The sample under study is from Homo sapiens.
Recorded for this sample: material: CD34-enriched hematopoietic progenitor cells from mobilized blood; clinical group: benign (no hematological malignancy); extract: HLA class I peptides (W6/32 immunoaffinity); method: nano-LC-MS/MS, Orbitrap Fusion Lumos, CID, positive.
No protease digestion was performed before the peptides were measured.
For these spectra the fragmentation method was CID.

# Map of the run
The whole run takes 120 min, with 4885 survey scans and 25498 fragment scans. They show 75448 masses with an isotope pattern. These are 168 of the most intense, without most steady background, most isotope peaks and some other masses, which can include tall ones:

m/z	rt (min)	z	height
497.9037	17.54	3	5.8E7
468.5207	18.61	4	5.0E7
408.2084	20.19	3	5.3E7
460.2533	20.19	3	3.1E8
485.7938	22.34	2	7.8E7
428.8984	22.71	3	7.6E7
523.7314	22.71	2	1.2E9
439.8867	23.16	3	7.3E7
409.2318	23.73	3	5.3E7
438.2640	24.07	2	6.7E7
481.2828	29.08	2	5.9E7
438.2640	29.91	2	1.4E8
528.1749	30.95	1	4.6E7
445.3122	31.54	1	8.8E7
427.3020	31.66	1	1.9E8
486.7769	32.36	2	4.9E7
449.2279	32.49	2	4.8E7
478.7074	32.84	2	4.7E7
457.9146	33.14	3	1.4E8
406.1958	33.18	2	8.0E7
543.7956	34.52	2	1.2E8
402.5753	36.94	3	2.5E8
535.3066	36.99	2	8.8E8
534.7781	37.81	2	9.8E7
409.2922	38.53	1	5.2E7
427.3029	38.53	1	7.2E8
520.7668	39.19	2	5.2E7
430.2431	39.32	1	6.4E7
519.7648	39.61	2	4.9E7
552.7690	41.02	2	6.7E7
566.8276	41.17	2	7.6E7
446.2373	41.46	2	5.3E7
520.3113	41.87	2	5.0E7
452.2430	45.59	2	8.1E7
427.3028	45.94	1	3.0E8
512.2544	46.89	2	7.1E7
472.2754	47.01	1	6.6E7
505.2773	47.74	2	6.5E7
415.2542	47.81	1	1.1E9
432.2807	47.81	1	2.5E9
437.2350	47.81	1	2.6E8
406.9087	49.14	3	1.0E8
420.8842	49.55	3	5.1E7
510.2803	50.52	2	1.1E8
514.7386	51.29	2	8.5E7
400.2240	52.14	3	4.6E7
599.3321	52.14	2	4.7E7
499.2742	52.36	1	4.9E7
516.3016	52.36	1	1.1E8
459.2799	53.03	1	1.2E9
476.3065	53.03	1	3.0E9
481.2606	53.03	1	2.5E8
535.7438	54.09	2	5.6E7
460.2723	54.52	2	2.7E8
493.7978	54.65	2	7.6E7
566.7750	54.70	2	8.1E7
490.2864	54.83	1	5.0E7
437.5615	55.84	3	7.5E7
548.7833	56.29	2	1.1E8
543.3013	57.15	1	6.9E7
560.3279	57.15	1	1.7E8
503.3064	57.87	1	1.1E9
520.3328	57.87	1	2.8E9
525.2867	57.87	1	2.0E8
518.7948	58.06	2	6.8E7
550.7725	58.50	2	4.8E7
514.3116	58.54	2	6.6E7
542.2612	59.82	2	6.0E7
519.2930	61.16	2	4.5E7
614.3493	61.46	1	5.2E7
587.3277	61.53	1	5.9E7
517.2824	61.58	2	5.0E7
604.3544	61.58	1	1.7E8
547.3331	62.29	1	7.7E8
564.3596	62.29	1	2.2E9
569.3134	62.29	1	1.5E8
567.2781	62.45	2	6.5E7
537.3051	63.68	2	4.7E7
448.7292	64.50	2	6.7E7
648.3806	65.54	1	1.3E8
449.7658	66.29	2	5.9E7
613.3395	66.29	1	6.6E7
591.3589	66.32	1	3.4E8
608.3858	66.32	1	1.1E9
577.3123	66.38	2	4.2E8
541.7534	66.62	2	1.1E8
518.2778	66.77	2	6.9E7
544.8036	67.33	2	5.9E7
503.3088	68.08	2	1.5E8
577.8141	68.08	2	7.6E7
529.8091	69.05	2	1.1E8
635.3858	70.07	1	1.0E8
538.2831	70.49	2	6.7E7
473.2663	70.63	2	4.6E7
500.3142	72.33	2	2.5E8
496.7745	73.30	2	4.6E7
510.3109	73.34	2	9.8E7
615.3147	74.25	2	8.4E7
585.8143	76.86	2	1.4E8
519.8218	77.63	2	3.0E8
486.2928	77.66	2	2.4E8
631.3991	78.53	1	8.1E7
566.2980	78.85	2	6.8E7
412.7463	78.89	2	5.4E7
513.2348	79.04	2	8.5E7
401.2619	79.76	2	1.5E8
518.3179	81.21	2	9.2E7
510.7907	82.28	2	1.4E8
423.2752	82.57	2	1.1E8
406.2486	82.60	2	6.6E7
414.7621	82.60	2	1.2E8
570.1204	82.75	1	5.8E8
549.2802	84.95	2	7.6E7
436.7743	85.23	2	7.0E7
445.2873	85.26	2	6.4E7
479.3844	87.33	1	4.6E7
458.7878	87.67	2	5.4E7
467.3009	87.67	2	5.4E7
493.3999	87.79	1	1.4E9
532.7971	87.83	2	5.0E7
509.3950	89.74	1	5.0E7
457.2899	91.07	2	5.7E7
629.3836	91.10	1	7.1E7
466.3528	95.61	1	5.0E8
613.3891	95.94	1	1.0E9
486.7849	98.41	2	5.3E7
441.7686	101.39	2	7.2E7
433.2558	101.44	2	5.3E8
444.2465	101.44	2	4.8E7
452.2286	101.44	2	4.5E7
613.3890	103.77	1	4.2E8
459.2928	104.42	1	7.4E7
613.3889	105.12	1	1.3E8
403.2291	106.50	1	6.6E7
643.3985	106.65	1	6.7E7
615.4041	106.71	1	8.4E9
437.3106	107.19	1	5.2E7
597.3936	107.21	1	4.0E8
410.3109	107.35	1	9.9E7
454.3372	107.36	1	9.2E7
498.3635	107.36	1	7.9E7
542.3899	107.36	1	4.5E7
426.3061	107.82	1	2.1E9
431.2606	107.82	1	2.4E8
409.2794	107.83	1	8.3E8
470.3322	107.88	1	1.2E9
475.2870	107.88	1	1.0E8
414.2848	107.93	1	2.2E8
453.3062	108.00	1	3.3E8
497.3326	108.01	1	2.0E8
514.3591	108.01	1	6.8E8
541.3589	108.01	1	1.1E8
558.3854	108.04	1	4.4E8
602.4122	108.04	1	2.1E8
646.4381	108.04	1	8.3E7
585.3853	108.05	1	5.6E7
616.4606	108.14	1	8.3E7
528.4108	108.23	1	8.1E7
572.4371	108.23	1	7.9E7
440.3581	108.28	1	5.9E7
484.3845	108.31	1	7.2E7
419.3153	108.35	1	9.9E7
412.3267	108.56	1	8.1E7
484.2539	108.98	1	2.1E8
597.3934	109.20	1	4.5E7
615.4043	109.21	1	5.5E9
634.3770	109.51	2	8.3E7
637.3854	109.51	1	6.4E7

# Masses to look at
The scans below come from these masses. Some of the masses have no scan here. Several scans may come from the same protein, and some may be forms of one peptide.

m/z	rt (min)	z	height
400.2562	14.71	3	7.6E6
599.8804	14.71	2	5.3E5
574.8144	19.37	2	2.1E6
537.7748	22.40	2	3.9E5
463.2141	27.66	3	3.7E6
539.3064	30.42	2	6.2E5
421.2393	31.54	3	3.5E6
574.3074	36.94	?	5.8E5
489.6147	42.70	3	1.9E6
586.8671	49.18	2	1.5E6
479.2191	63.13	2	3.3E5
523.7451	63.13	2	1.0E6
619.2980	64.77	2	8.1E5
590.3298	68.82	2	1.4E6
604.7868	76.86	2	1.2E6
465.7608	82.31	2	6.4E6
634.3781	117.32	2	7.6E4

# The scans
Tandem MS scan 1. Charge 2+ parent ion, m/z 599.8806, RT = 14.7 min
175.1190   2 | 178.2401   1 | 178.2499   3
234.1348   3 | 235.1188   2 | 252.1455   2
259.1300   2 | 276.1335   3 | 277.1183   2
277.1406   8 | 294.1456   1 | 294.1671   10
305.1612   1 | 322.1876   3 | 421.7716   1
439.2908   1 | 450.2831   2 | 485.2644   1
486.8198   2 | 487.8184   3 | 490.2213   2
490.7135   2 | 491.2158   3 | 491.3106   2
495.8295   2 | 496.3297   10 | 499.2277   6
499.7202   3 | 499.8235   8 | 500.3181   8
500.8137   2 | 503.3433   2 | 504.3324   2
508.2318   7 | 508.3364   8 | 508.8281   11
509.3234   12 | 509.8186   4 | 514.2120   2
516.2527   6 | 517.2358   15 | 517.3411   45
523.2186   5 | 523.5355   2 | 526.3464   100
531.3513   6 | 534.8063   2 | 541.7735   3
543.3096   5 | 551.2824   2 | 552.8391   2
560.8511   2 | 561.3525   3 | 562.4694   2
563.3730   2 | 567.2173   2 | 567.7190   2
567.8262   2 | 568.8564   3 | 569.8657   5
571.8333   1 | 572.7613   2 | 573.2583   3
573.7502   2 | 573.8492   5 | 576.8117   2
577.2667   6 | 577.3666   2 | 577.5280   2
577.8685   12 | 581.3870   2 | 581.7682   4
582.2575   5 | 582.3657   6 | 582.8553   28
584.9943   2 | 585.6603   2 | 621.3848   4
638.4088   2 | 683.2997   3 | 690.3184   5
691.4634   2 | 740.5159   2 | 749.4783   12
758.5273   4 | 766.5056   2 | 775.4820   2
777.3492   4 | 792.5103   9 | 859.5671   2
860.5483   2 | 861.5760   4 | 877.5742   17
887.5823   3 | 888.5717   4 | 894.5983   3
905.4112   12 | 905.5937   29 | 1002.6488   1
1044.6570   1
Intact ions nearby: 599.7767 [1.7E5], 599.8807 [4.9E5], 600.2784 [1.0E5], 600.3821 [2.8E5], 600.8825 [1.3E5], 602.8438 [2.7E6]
Assigned peaks:
322.1876 y2+
450.2831 y3+
691.4634 y5+
792.5103 y6+
905.5937 y7+
531.3513 y8++
294.1671 b2+
621.3848 b5+
749.4783 b6+
877.5742 b7+
439.2908 b7++
517.3411 b8++
305.1612 y2-NH3+
561.3525 y4-NH3+
775.4820 y6-NH3+
887.5823 y7-H2O+
888.5717 y7-NH3+
277.1406 b2-NH3+
859.5671 b7-H2O+
860.5483 b7-NH3+
508.3364 b8-H2O++
508.8281 b8-NH3++
Proposed sequence: HRITIKKRF (0.99)
Protein: H/ACA ribonucleoprotein complex subunit 3 (NOP10, Q9NPE3)
Probable co-eluting peptide: GRSSQSSSQQF (2+), giving y2+ 294.1456, b5+ 516.2527, y6+ 683.2997, b7+ 690.3184, b8+ 777.3492, b9+ 905.4112

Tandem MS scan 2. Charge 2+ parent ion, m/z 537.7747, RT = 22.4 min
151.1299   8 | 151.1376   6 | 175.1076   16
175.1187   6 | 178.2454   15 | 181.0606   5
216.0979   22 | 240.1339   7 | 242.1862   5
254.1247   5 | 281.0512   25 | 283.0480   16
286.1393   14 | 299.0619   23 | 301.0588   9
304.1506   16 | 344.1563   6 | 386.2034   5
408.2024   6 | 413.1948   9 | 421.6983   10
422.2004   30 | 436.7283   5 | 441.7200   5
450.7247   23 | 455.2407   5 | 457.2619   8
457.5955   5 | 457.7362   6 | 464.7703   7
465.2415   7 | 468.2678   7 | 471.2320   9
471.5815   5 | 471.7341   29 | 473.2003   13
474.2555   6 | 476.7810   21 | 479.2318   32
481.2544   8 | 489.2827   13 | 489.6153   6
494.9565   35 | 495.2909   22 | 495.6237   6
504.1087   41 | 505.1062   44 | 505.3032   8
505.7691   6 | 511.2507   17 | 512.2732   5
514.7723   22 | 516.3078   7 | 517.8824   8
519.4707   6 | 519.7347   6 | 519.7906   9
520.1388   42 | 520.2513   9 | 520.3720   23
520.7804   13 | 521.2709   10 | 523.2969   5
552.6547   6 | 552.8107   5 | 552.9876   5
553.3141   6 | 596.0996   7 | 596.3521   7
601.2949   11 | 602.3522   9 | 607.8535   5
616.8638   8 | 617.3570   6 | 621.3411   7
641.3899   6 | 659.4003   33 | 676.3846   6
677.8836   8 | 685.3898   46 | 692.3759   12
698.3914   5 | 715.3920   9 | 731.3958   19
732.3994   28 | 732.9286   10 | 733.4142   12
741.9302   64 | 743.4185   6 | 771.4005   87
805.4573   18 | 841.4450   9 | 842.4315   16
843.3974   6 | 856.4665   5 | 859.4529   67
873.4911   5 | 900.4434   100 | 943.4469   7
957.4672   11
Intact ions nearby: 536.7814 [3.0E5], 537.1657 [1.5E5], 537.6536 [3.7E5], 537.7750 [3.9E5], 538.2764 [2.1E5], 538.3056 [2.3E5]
Assigned peaks:
175.1076 y2+
304.1506 y3+
474.2555 y5+
602.3522 y6+
731.3958 y7+
859.4529 y8+
216.0979 b2+
344.1563 b3+
473.2003 b4+
601.2949 b5+
771.4005 b7+
386.2034 b7++
900.4434 b8+
450.7247 b8++
957.4672 b9+
479.2318 b9++
286.1393 y3-H2O+
841.4450 y8-H2O+
842.4315 y8-NH3+
441.7200 b8-H2O++
Proposed sequence: SQQEKGIEGV (0.99)
Protein: ATP-binding cassette sub-family D member 3 (ABCD3, P28288)

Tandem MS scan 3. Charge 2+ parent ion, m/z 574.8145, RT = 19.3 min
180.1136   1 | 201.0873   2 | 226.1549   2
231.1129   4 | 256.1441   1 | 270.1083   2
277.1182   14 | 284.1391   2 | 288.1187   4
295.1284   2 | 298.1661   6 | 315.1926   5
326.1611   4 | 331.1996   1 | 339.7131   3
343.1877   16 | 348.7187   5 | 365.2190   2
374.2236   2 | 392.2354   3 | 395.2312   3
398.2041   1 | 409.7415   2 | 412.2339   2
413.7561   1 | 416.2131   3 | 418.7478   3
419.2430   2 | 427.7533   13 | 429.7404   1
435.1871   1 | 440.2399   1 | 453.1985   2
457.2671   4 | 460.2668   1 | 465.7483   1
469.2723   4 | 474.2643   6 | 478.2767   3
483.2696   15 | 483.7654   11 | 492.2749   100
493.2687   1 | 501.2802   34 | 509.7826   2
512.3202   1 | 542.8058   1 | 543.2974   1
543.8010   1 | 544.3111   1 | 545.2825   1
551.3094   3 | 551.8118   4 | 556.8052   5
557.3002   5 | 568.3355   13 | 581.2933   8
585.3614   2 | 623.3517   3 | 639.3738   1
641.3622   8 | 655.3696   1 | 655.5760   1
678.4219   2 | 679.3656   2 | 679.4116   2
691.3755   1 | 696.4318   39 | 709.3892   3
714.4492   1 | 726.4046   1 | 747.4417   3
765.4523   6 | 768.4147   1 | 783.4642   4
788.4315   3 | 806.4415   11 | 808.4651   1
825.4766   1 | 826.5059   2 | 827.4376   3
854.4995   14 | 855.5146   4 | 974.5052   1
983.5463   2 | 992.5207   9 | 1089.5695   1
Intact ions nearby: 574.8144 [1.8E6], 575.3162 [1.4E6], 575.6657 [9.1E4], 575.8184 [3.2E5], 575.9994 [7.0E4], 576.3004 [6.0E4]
Assigned peaks:
295.1284 y2+
453.1985 y4+
581.2933 y5+
709.3892 y6+
806.4415 y7+
992.5207 y8+
343.1877 b2+
440.2399 b3+
568.3355 b4+
696.4318 b5+
348.7187 b5++
783.4642 b6+
392.2354 b6++
854.4995 b7+
427.7533 b7++
983.5463 b8+
492.2749 b8++
277.1182 y2-H2O+
435.1871 y4-H2O+
691.3755 y6-H2O+
788.4315 y7-H2O+
974.5052 y8-H2O+
326.1611 b2-NH3+
551.3094 b4-NH3+
678.4219 b5-H2O+
339.7131 b5-H2O++
765.4523 b6-H2O+
418.7478 b7-H2O++
419.2430 b7-NH3++
483.2696 b8-H2O++
483.7654 b8-NH3++
315.1926 a2+
826.5059 a7+
201.0873 int. AE
226.1549 int. PK
256.1441 int. WP-CO
270.1083 int. SAE-H2O
284.1391 int. WP
288.1187 int. SAE
412.2339 int. WPK
416.2131 int. KSAE
512.3202 int. PKKSA
641.3622 int. PKKSAE
Proposed sequence: RWPKKSAEF (0.99)
Protein: Large ribosomal subunit protein uL22 (RPL17, P18621)

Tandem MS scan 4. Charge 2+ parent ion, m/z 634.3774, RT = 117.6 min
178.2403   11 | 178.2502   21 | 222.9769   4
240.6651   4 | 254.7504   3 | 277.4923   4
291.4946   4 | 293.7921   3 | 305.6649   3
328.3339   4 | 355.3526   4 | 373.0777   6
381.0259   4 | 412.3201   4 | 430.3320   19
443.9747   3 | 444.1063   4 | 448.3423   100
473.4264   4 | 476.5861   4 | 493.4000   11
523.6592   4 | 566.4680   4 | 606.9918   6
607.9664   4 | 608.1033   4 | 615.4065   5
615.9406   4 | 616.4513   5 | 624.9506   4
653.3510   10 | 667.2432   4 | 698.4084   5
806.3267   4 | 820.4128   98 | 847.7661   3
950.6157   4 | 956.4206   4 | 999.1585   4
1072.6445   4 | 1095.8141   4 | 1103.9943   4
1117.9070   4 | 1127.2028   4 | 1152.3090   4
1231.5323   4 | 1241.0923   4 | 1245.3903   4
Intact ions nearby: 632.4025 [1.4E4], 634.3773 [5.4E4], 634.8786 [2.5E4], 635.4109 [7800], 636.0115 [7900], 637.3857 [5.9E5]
Assigned peaks: none made
Proposed sequence: no reliable match

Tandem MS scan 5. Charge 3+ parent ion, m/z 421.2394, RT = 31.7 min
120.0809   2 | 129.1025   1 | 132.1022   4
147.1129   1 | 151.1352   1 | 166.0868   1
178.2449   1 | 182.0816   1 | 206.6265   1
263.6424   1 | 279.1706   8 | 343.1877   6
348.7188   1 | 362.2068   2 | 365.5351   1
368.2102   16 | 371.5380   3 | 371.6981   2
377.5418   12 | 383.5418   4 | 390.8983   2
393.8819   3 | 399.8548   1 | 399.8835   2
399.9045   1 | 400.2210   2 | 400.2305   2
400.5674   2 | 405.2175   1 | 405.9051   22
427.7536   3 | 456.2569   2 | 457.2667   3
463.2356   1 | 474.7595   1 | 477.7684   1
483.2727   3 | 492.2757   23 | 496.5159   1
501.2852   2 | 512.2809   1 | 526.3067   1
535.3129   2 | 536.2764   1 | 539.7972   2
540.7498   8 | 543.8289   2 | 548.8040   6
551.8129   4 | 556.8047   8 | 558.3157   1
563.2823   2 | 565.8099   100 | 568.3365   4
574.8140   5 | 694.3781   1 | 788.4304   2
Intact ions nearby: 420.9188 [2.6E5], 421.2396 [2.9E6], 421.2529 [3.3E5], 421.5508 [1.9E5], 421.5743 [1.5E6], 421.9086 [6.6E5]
Against scan 3, the neutral mass is about 113.08 Da heavier. Shared peaks include scan 3's b2+, b4+, b5++, b7++ and b8++. Moved by the same mass: scan 3's y5+ to 694.3781 (y6+ here).
Assigned peaks:
132.1022 y1+
279.1706 y2+
694.3781 y6+
343.1877 b2+
568.3365 b4+
348.7188 b5++
427.7536 b7++
492.2757 b8++
565.8099 b9++
483.2727 b8-H2O++
556.8047 b9-H2O++
120.0809 imm(F)
Proposed sequence: RWPKKSAEFL (0.99)
Protein: Large ribosomal subunit protein uL22 (RPL17, P18621)

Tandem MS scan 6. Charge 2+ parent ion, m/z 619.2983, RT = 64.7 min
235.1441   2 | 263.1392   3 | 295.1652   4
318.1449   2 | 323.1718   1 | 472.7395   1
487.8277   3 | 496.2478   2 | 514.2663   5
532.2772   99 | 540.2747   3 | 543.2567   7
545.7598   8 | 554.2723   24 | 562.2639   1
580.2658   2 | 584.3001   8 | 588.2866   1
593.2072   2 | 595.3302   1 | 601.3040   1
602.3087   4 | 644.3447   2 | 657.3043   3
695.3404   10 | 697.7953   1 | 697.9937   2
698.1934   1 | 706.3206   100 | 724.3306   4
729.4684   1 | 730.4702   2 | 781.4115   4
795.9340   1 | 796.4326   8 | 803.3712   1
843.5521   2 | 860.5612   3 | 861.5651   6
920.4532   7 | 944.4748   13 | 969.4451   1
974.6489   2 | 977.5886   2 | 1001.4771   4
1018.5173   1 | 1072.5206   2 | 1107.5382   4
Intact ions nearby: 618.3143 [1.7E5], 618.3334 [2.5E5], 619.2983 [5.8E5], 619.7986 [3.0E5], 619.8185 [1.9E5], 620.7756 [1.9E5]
Assigned peaks:
532.2772 y5+
695.3404 y6+
920.4532 y8+
318.1449 b3+
543.2567 b5+
706.3206 b6+
803.3712 b7+
1001.4771 b9+
1072.5206 b10+
514.2663 y5-H2O+
323.1718 int. PPQ
Proposed sequence: GYPPQYPPTAF (0.99)
Protein: Phospholipid scramblase 1 (PLSCR1, O15162)
Probable co-eluting peptide: RLPNNWYYI (2+), giving y2+ 295.1652, b5+ 595.3302, b6+ 781.4115, b7+ 944.4748, y7+ 969.4451, b8+ 1107.5382

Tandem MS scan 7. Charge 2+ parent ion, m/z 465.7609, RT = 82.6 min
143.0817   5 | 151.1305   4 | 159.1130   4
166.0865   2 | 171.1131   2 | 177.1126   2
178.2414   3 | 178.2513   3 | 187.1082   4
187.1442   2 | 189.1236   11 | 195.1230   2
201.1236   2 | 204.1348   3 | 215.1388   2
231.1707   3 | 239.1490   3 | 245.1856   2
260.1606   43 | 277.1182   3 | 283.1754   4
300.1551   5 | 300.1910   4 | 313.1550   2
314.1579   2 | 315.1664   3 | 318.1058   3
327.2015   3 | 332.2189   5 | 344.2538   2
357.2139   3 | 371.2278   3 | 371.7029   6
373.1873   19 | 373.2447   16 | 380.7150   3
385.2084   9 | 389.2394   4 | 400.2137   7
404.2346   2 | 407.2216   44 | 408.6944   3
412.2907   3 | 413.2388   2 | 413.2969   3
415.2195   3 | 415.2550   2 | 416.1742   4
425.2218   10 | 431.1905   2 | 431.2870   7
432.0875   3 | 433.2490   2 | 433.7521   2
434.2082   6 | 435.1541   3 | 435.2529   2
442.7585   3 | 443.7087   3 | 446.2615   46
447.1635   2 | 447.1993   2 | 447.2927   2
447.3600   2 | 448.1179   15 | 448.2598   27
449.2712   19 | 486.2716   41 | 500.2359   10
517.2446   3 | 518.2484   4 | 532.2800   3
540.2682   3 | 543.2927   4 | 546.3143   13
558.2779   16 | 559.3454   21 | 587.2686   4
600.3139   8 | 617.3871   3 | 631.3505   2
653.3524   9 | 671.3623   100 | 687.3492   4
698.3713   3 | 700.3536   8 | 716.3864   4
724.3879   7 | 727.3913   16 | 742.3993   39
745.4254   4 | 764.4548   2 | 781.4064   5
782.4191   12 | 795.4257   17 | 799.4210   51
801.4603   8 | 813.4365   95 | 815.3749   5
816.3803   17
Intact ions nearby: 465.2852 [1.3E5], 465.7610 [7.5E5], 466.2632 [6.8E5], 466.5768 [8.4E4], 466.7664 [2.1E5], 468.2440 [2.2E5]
Assigned peaks:
231.1707 y2+
344.2538 y3+
431.2870 y4+
546.3143 y5+
171.1131 b2+
385.2084 b4+
500.2359 b5+
587.2686 b6+
700.3536 b7+
799.4210 b8+
742.3993 y7-H2O+
781.4064 b8-H2O+
357.2139 a4+
Proposed sequence: GLDVDSLVI (0.95)
Protein: Large ribosomal subunit protein uL22 (RPL17, P18621)
Probable co-eluting peptide: TLDDLIAAV (2+), giving y2+ 189.1236, b2+ 215.1388, y3+ 260.1606, y4+ 373.2447, b5+ 558.2779, b6+ 671.3623, y7+ 716.3864, b8+ 813.4365

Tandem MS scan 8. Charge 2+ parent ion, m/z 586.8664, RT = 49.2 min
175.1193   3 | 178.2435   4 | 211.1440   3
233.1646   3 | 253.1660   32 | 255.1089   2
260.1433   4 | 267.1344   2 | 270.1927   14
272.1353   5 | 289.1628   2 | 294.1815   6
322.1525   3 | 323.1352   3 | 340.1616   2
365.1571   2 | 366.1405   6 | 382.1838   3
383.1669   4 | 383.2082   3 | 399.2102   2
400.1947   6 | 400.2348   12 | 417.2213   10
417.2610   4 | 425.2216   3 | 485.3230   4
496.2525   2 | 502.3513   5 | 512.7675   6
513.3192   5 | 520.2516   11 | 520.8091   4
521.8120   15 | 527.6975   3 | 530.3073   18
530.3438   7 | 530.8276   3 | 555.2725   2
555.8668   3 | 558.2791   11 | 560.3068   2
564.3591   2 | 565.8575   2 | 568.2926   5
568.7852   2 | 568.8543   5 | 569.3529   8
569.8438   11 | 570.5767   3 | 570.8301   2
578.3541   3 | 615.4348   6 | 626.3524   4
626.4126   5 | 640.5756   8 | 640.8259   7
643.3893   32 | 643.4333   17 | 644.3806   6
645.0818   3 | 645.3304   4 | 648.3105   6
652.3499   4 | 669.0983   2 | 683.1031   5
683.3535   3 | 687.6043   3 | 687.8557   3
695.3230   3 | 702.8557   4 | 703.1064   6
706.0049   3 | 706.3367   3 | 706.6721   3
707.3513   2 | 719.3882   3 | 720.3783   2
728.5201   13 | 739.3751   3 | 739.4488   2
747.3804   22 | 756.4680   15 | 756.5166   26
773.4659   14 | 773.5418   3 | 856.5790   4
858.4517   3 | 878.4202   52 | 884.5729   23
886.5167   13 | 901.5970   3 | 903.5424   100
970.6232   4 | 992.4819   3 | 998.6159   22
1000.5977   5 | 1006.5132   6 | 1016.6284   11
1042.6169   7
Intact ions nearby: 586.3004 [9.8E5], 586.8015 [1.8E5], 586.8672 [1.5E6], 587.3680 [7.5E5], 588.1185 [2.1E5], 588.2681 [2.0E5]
Assigned peaks:
175.1193 y1+
289.1628 y2+
417.2213 y3+
530.3073 y4+
643.3893 y5+
756.4680 y6+
903.5424 y7+
270.1927 b2+
417.2610 b3+
530.3438 b4+
643.4333 b5+
756.5166 b6+
884.5729 b7+
998.6159 b8+
272.1353 y2-NH3+
399.2102 y3-H2O+
400.1947 y3-NH3+
739.4488 y6-NH3+
886.5167 y7-NH3+
1042.6169 y8-NH3+
521.8120 y8-NH3++
253.1660 b2-NH3+
400.2348 b3-NH3+
513.3192 b4-NH3+
502.3513 a4+
615.4348 a5+
728.5201 a6+
856.5790 a7+
970.6232 a8+
578.3541 p-NH3++
Proposed sequence: IRFILIQNR (0.99)
Protein: AP-2 complex subunit sigma (AP2S1, P53680)
Probable co-eluting peptide: TRFDQVMKF (2+), giving y2+ 294.1815, y3+ 425.2216, b4+ 520.2516, b5+ 648.3105, y5+ 652.3499, b6+ 747.3804, b7+ 878.4202, b8+ 1006.5132

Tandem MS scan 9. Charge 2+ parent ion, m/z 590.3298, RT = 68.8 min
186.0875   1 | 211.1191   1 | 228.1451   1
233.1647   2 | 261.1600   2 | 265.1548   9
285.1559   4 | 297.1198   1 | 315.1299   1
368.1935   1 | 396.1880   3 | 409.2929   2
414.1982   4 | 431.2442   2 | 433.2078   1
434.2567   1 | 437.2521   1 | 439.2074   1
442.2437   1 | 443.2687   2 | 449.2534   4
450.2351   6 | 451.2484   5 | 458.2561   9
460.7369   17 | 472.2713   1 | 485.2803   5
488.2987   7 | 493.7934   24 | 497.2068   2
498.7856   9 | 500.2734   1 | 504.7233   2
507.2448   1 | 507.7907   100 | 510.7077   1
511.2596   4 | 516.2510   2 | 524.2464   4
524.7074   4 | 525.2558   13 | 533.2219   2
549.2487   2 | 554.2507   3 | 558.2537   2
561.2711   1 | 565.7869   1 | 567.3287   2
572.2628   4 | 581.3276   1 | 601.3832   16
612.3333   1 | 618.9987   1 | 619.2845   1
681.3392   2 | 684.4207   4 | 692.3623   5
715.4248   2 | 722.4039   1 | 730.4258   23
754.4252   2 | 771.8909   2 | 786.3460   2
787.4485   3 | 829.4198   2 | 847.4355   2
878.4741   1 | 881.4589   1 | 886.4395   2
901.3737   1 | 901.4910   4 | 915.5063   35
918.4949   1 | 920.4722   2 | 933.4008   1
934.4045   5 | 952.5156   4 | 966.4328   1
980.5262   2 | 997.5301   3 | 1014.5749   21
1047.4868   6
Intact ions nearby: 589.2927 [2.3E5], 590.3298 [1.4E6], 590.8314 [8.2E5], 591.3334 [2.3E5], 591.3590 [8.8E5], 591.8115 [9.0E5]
Assigned peaks:
265.1548 y2+
450.2351 y4+
692.3623 y6+
952.5156 y8+
228.1451 b2+
488.2987 b4+
601.3832 b5+
730.4258 b6+
787.4485 b7+
915.5063 b8+
458.2561 b8++
1014.5749 b9+
507.7907 b9++
433.2078 y4-NH3+
561.2711 y5-H2O+
211.1191 b2-NH3+
449.2534 b8-H2O++
498.7856 b9-H2O++
581.3276 p-H2O++
186.0875 int. GQ
233.1647 int. FL-CO
261.1600 int. FL
285.1559 int. GQV
297.1198 int. EGQ-H2O
315.1299 int. EGQ
414.1982 int. EGQV
Proposed sequence: ARFLLEGQVF (0.99)
Protein: Probable ATP-dependent RNA helicase DHX37 (DHX37, Q8IY37)

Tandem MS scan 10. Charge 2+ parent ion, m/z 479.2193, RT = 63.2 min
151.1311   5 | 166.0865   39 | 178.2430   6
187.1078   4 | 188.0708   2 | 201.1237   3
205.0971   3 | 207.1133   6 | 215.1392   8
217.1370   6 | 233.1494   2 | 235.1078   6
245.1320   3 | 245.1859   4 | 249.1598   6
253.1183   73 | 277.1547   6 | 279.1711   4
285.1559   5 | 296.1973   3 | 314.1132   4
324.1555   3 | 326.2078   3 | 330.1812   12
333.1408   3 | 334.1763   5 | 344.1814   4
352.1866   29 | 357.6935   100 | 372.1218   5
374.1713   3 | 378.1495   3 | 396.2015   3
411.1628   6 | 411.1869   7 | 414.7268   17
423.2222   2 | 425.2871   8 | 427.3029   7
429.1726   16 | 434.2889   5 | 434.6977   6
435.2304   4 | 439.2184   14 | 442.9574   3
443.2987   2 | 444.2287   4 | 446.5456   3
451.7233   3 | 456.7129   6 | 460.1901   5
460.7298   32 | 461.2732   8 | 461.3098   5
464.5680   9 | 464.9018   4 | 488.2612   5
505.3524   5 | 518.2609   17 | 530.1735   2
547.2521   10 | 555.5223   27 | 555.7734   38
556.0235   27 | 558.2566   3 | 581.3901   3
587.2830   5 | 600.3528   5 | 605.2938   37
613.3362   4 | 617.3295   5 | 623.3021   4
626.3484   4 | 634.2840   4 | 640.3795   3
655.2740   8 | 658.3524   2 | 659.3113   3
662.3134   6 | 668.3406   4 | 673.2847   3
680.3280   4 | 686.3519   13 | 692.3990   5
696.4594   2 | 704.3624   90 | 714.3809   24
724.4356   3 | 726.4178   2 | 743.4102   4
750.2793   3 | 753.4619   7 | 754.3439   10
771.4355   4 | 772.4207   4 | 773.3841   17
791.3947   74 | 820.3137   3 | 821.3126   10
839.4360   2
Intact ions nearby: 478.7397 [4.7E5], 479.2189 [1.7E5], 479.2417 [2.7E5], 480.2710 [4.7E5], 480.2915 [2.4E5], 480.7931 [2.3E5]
Assigned peaks:
166.0865 y1+
324.1555 y3+
411.1869 y4+
558.2566 y5+
673.2847 y6+
285.1559 b3+
547.2521 b5+
634.2840 b6+
655.2740 y6-H2O+
754.3439 y7-H2O+
Proposed sequence: NAVDFSGTF (0.90)
Protein: Thrombospondin-1 (THBS1, P07996)
Probable co-eluting peptide: LYGPSSVSF (2+), giving y2+ 253.1183, b2+ 277.1547, b3+ 334.1763, y3+ 352.1866, y4+ 439.2184, b5+ 518.2609, b6+ 605.2938, y6+ 623.3021, y7+ 680.3280, b7+ 704.3624, b8+ 791.3947

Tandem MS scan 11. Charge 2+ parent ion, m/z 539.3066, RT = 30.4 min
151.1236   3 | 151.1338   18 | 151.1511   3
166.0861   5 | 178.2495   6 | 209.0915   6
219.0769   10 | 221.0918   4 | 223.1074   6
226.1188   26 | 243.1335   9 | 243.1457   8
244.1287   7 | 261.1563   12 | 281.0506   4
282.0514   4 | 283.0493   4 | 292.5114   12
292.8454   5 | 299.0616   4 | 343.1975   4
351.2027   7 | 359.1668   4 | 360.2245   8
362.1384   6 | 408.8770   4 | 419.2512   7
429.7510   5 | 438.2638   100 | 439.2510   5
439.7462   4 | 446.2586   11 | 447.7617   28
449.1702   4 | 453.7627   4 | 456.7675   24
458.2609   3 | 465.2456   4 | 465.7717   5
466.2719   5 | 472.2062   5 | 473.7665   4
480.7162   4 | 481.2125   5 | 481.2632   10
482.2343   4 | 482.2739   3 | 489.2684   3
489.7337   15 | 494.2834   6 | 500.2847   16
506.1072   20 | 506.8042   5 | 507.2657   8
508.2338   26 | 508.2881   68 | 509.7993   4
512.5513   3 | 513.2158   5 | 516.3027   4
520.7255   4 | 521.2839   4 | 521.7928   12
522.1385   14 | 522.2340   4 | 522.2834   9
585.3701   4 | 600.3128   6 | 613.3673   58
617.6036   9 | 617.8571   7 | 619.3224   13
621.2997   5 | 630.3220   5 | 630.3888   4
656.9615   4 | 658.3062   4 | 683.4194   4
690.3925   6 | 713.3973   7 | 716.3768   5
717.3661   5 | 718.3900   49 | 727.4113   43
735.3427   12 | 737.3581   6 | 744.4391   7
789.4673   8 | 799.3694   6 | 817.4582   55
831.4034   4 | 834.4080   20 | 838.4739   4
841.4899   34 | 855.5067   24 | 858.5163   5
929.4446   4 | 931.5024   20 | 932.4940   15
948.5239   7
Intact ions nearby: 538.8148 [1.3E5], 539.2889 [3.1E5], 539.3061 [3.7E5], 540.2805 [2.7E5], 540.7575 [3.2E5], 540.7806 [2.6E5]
Assigned peaks:
261.1563 y2+
360.2245 y3+
359.1668 b3+
619.3224 b5+
718.3900 b6+
817.4582 b7+
931.5024 b8+
243.1457 y2-H2O+
244.1287 y2-NH3+
343.1975 y3-NH3+
690.3925 a6+
789.4673 a7+
Proposed sequence: SRDFLVVNK (0.90)
Protein: RNA pseudouridylate synthase domain-containing protein 1 (RPUSD1, Q9UJJ7)
Probable co-eluting peptide: RETLINKGF (2+), giving y1+ 166.0861, y2+ 223.1074, y3+ 351.2027, y4+ 465.2456, b4+ 500.2847, b5+ 613.3673, b6+ 727.4113, b7+ 855.5067

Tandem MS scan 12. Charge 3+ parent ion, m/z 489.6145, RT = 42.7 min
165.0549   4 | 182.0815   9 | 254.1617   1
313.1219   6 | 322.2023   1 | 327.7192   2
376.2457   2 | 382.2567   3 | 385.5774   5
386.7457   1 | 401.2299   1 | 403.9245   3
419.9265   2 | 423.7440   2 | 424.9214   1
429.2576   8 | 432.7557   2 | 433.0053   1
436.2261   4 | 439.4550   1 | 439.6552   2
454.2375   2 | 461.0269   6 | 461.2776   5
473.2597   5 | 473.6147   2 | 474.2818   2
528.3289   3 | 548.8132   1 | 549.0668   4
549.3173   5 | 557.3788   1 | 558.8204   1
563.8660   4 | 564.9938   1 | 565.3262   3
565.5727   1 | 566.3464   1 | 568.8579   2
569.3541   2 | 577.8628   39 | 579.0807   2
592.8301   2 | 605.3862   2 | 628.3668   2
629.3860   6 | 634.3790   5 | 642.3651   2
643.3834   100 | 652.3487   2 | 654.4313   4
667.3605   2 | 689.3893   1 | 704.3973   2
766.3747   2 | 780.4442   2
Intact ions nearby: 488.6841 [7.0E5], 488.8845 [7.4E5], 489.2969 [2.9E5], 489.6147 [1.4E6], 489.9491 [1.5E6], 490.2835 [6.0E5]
Assigned peaks:
182.0815 y1+
313.1219 y2+
667.3605 y5+
780.4442 y6+
254.1617 b2+
382.2567 b3+
528.3289 b9++
577.8628 b10++
643.3834 b11++
568.8579 b10-H2O++
569.3541 b10-NH3++
634.3790 b11-H2O++
474.2818 int. GFIR
Proposed sequence: RPKTGFIRVVMY (0.99)
Protein: Thrombospondin-1 (THBS1, P07996)

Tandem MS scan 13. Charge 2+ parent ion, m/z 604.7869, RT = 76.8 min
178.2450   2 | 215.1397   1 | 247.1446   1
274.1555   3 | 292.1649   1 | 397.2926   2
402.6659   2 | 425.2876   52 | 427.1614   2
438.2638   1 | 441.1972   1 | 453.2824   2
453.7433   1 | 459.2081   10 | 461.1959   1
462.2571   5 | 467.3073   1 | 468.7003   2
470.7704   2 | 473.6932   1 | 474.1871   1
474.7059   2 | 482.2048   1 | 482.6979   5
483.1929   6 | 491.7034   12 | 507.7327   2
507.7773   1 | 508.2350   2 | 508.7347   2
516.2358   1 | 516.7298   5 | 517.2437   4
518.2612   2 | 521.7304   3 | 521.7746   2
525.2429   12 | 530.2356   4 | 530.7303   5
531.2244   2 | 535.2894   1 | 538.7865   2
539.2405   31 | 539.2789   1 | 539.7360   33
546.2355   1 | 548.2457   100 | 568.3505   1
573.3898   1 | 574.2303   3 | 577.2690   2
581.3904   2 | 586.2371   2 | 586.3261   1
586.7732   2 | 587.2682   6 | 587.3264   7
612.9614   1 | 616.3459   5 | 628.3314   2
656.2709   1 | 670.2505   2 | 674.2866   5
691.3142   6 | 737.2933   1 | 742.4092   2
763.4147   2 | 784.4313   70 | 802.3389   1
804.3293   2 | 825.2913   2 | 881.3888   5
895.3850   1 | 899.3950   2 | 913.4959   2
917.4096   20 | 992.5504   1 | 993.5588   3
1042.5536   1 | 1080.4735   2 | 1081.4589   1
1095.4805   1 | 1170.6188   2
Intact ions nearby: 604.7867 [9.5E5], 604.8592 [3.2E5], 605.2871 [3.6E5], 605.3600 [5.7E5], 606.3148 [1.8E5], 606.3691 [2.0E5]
Assigned peaks: none made
Proposed sequence: unassigned

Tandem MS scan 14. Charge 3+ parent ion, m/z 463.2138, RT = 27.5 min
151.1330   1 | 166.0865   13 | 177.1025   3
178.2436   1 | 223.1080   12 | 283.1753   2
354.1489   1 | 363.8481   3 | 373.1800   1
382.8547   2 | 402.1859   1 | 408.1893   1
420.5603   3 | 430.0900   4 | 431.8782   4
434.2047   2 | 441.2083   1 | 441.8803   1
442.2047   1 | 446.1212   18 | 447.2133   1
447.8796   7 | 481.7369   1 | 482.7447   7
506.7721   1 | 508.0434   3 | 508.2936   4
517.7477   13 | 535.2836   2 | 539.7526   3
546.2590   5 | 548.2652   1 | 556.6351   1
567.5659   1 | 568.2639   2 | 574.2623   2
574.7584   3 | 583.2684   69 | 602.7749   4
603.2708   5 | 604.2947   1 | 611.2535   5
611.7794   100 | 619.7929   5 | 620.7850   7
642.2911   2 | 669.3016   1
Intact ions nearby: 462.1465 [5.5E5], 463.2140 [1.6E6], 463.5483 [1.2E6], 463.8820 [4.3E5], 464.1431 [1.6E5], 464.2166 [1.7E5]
Assigned peaks: none made
Proposed sequence: unidentified

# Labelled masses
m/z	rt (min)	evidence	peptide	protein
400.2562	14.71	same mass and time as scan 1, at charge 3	HRITIKKRF	NOP10
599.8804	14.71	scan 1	HRITIKKRF	NOP10
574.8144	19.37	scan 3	RWPKKSAEF	RPL17
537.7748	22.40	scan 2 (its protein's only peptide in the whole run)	SQQEKGIEGV	ABCD3 (rests on one peptide)
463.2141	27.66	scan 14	no label	-
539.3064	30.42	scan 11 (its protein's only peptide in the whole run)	SRDFLVVNK	RPUSD1 (rests on one peptide)
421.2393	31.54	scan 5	RWPKKSAEFL	RPL17
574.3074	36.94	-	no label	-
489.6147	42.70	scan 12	RPKTGFIRVVMY	THBS1
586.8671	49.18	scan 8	IRFILIQNR	AP2S1
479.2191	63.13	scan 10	NAVDFSGTF	THBS1
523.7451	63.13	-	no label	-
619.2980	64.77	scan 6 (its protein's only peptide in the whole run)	GYPPQYPPTAF	PLSCR1 (rests on one peptide)
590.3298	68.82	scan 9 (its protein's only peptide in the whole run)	ARFLLEGQVF	DHX37 (rests on one peptide)
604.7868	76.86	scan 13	no label	-
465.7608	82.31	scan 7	GLDVDSLVI	RPL17
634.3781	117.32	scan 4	no label	-

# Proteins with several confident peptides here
- Scans 3, 5 and 7: 3 peptides of Large ribosomal subunit protein uL22 (RPL17, P18621). These scans cover residues 82-91 and 106-114 of its 184 residues.
- Scans 10 and 12: 2 peptides of Thrombospondin-1 (THBS1, P07996). These scans cover residues 1004-1012 and 1115-1126 of its 1170 residues.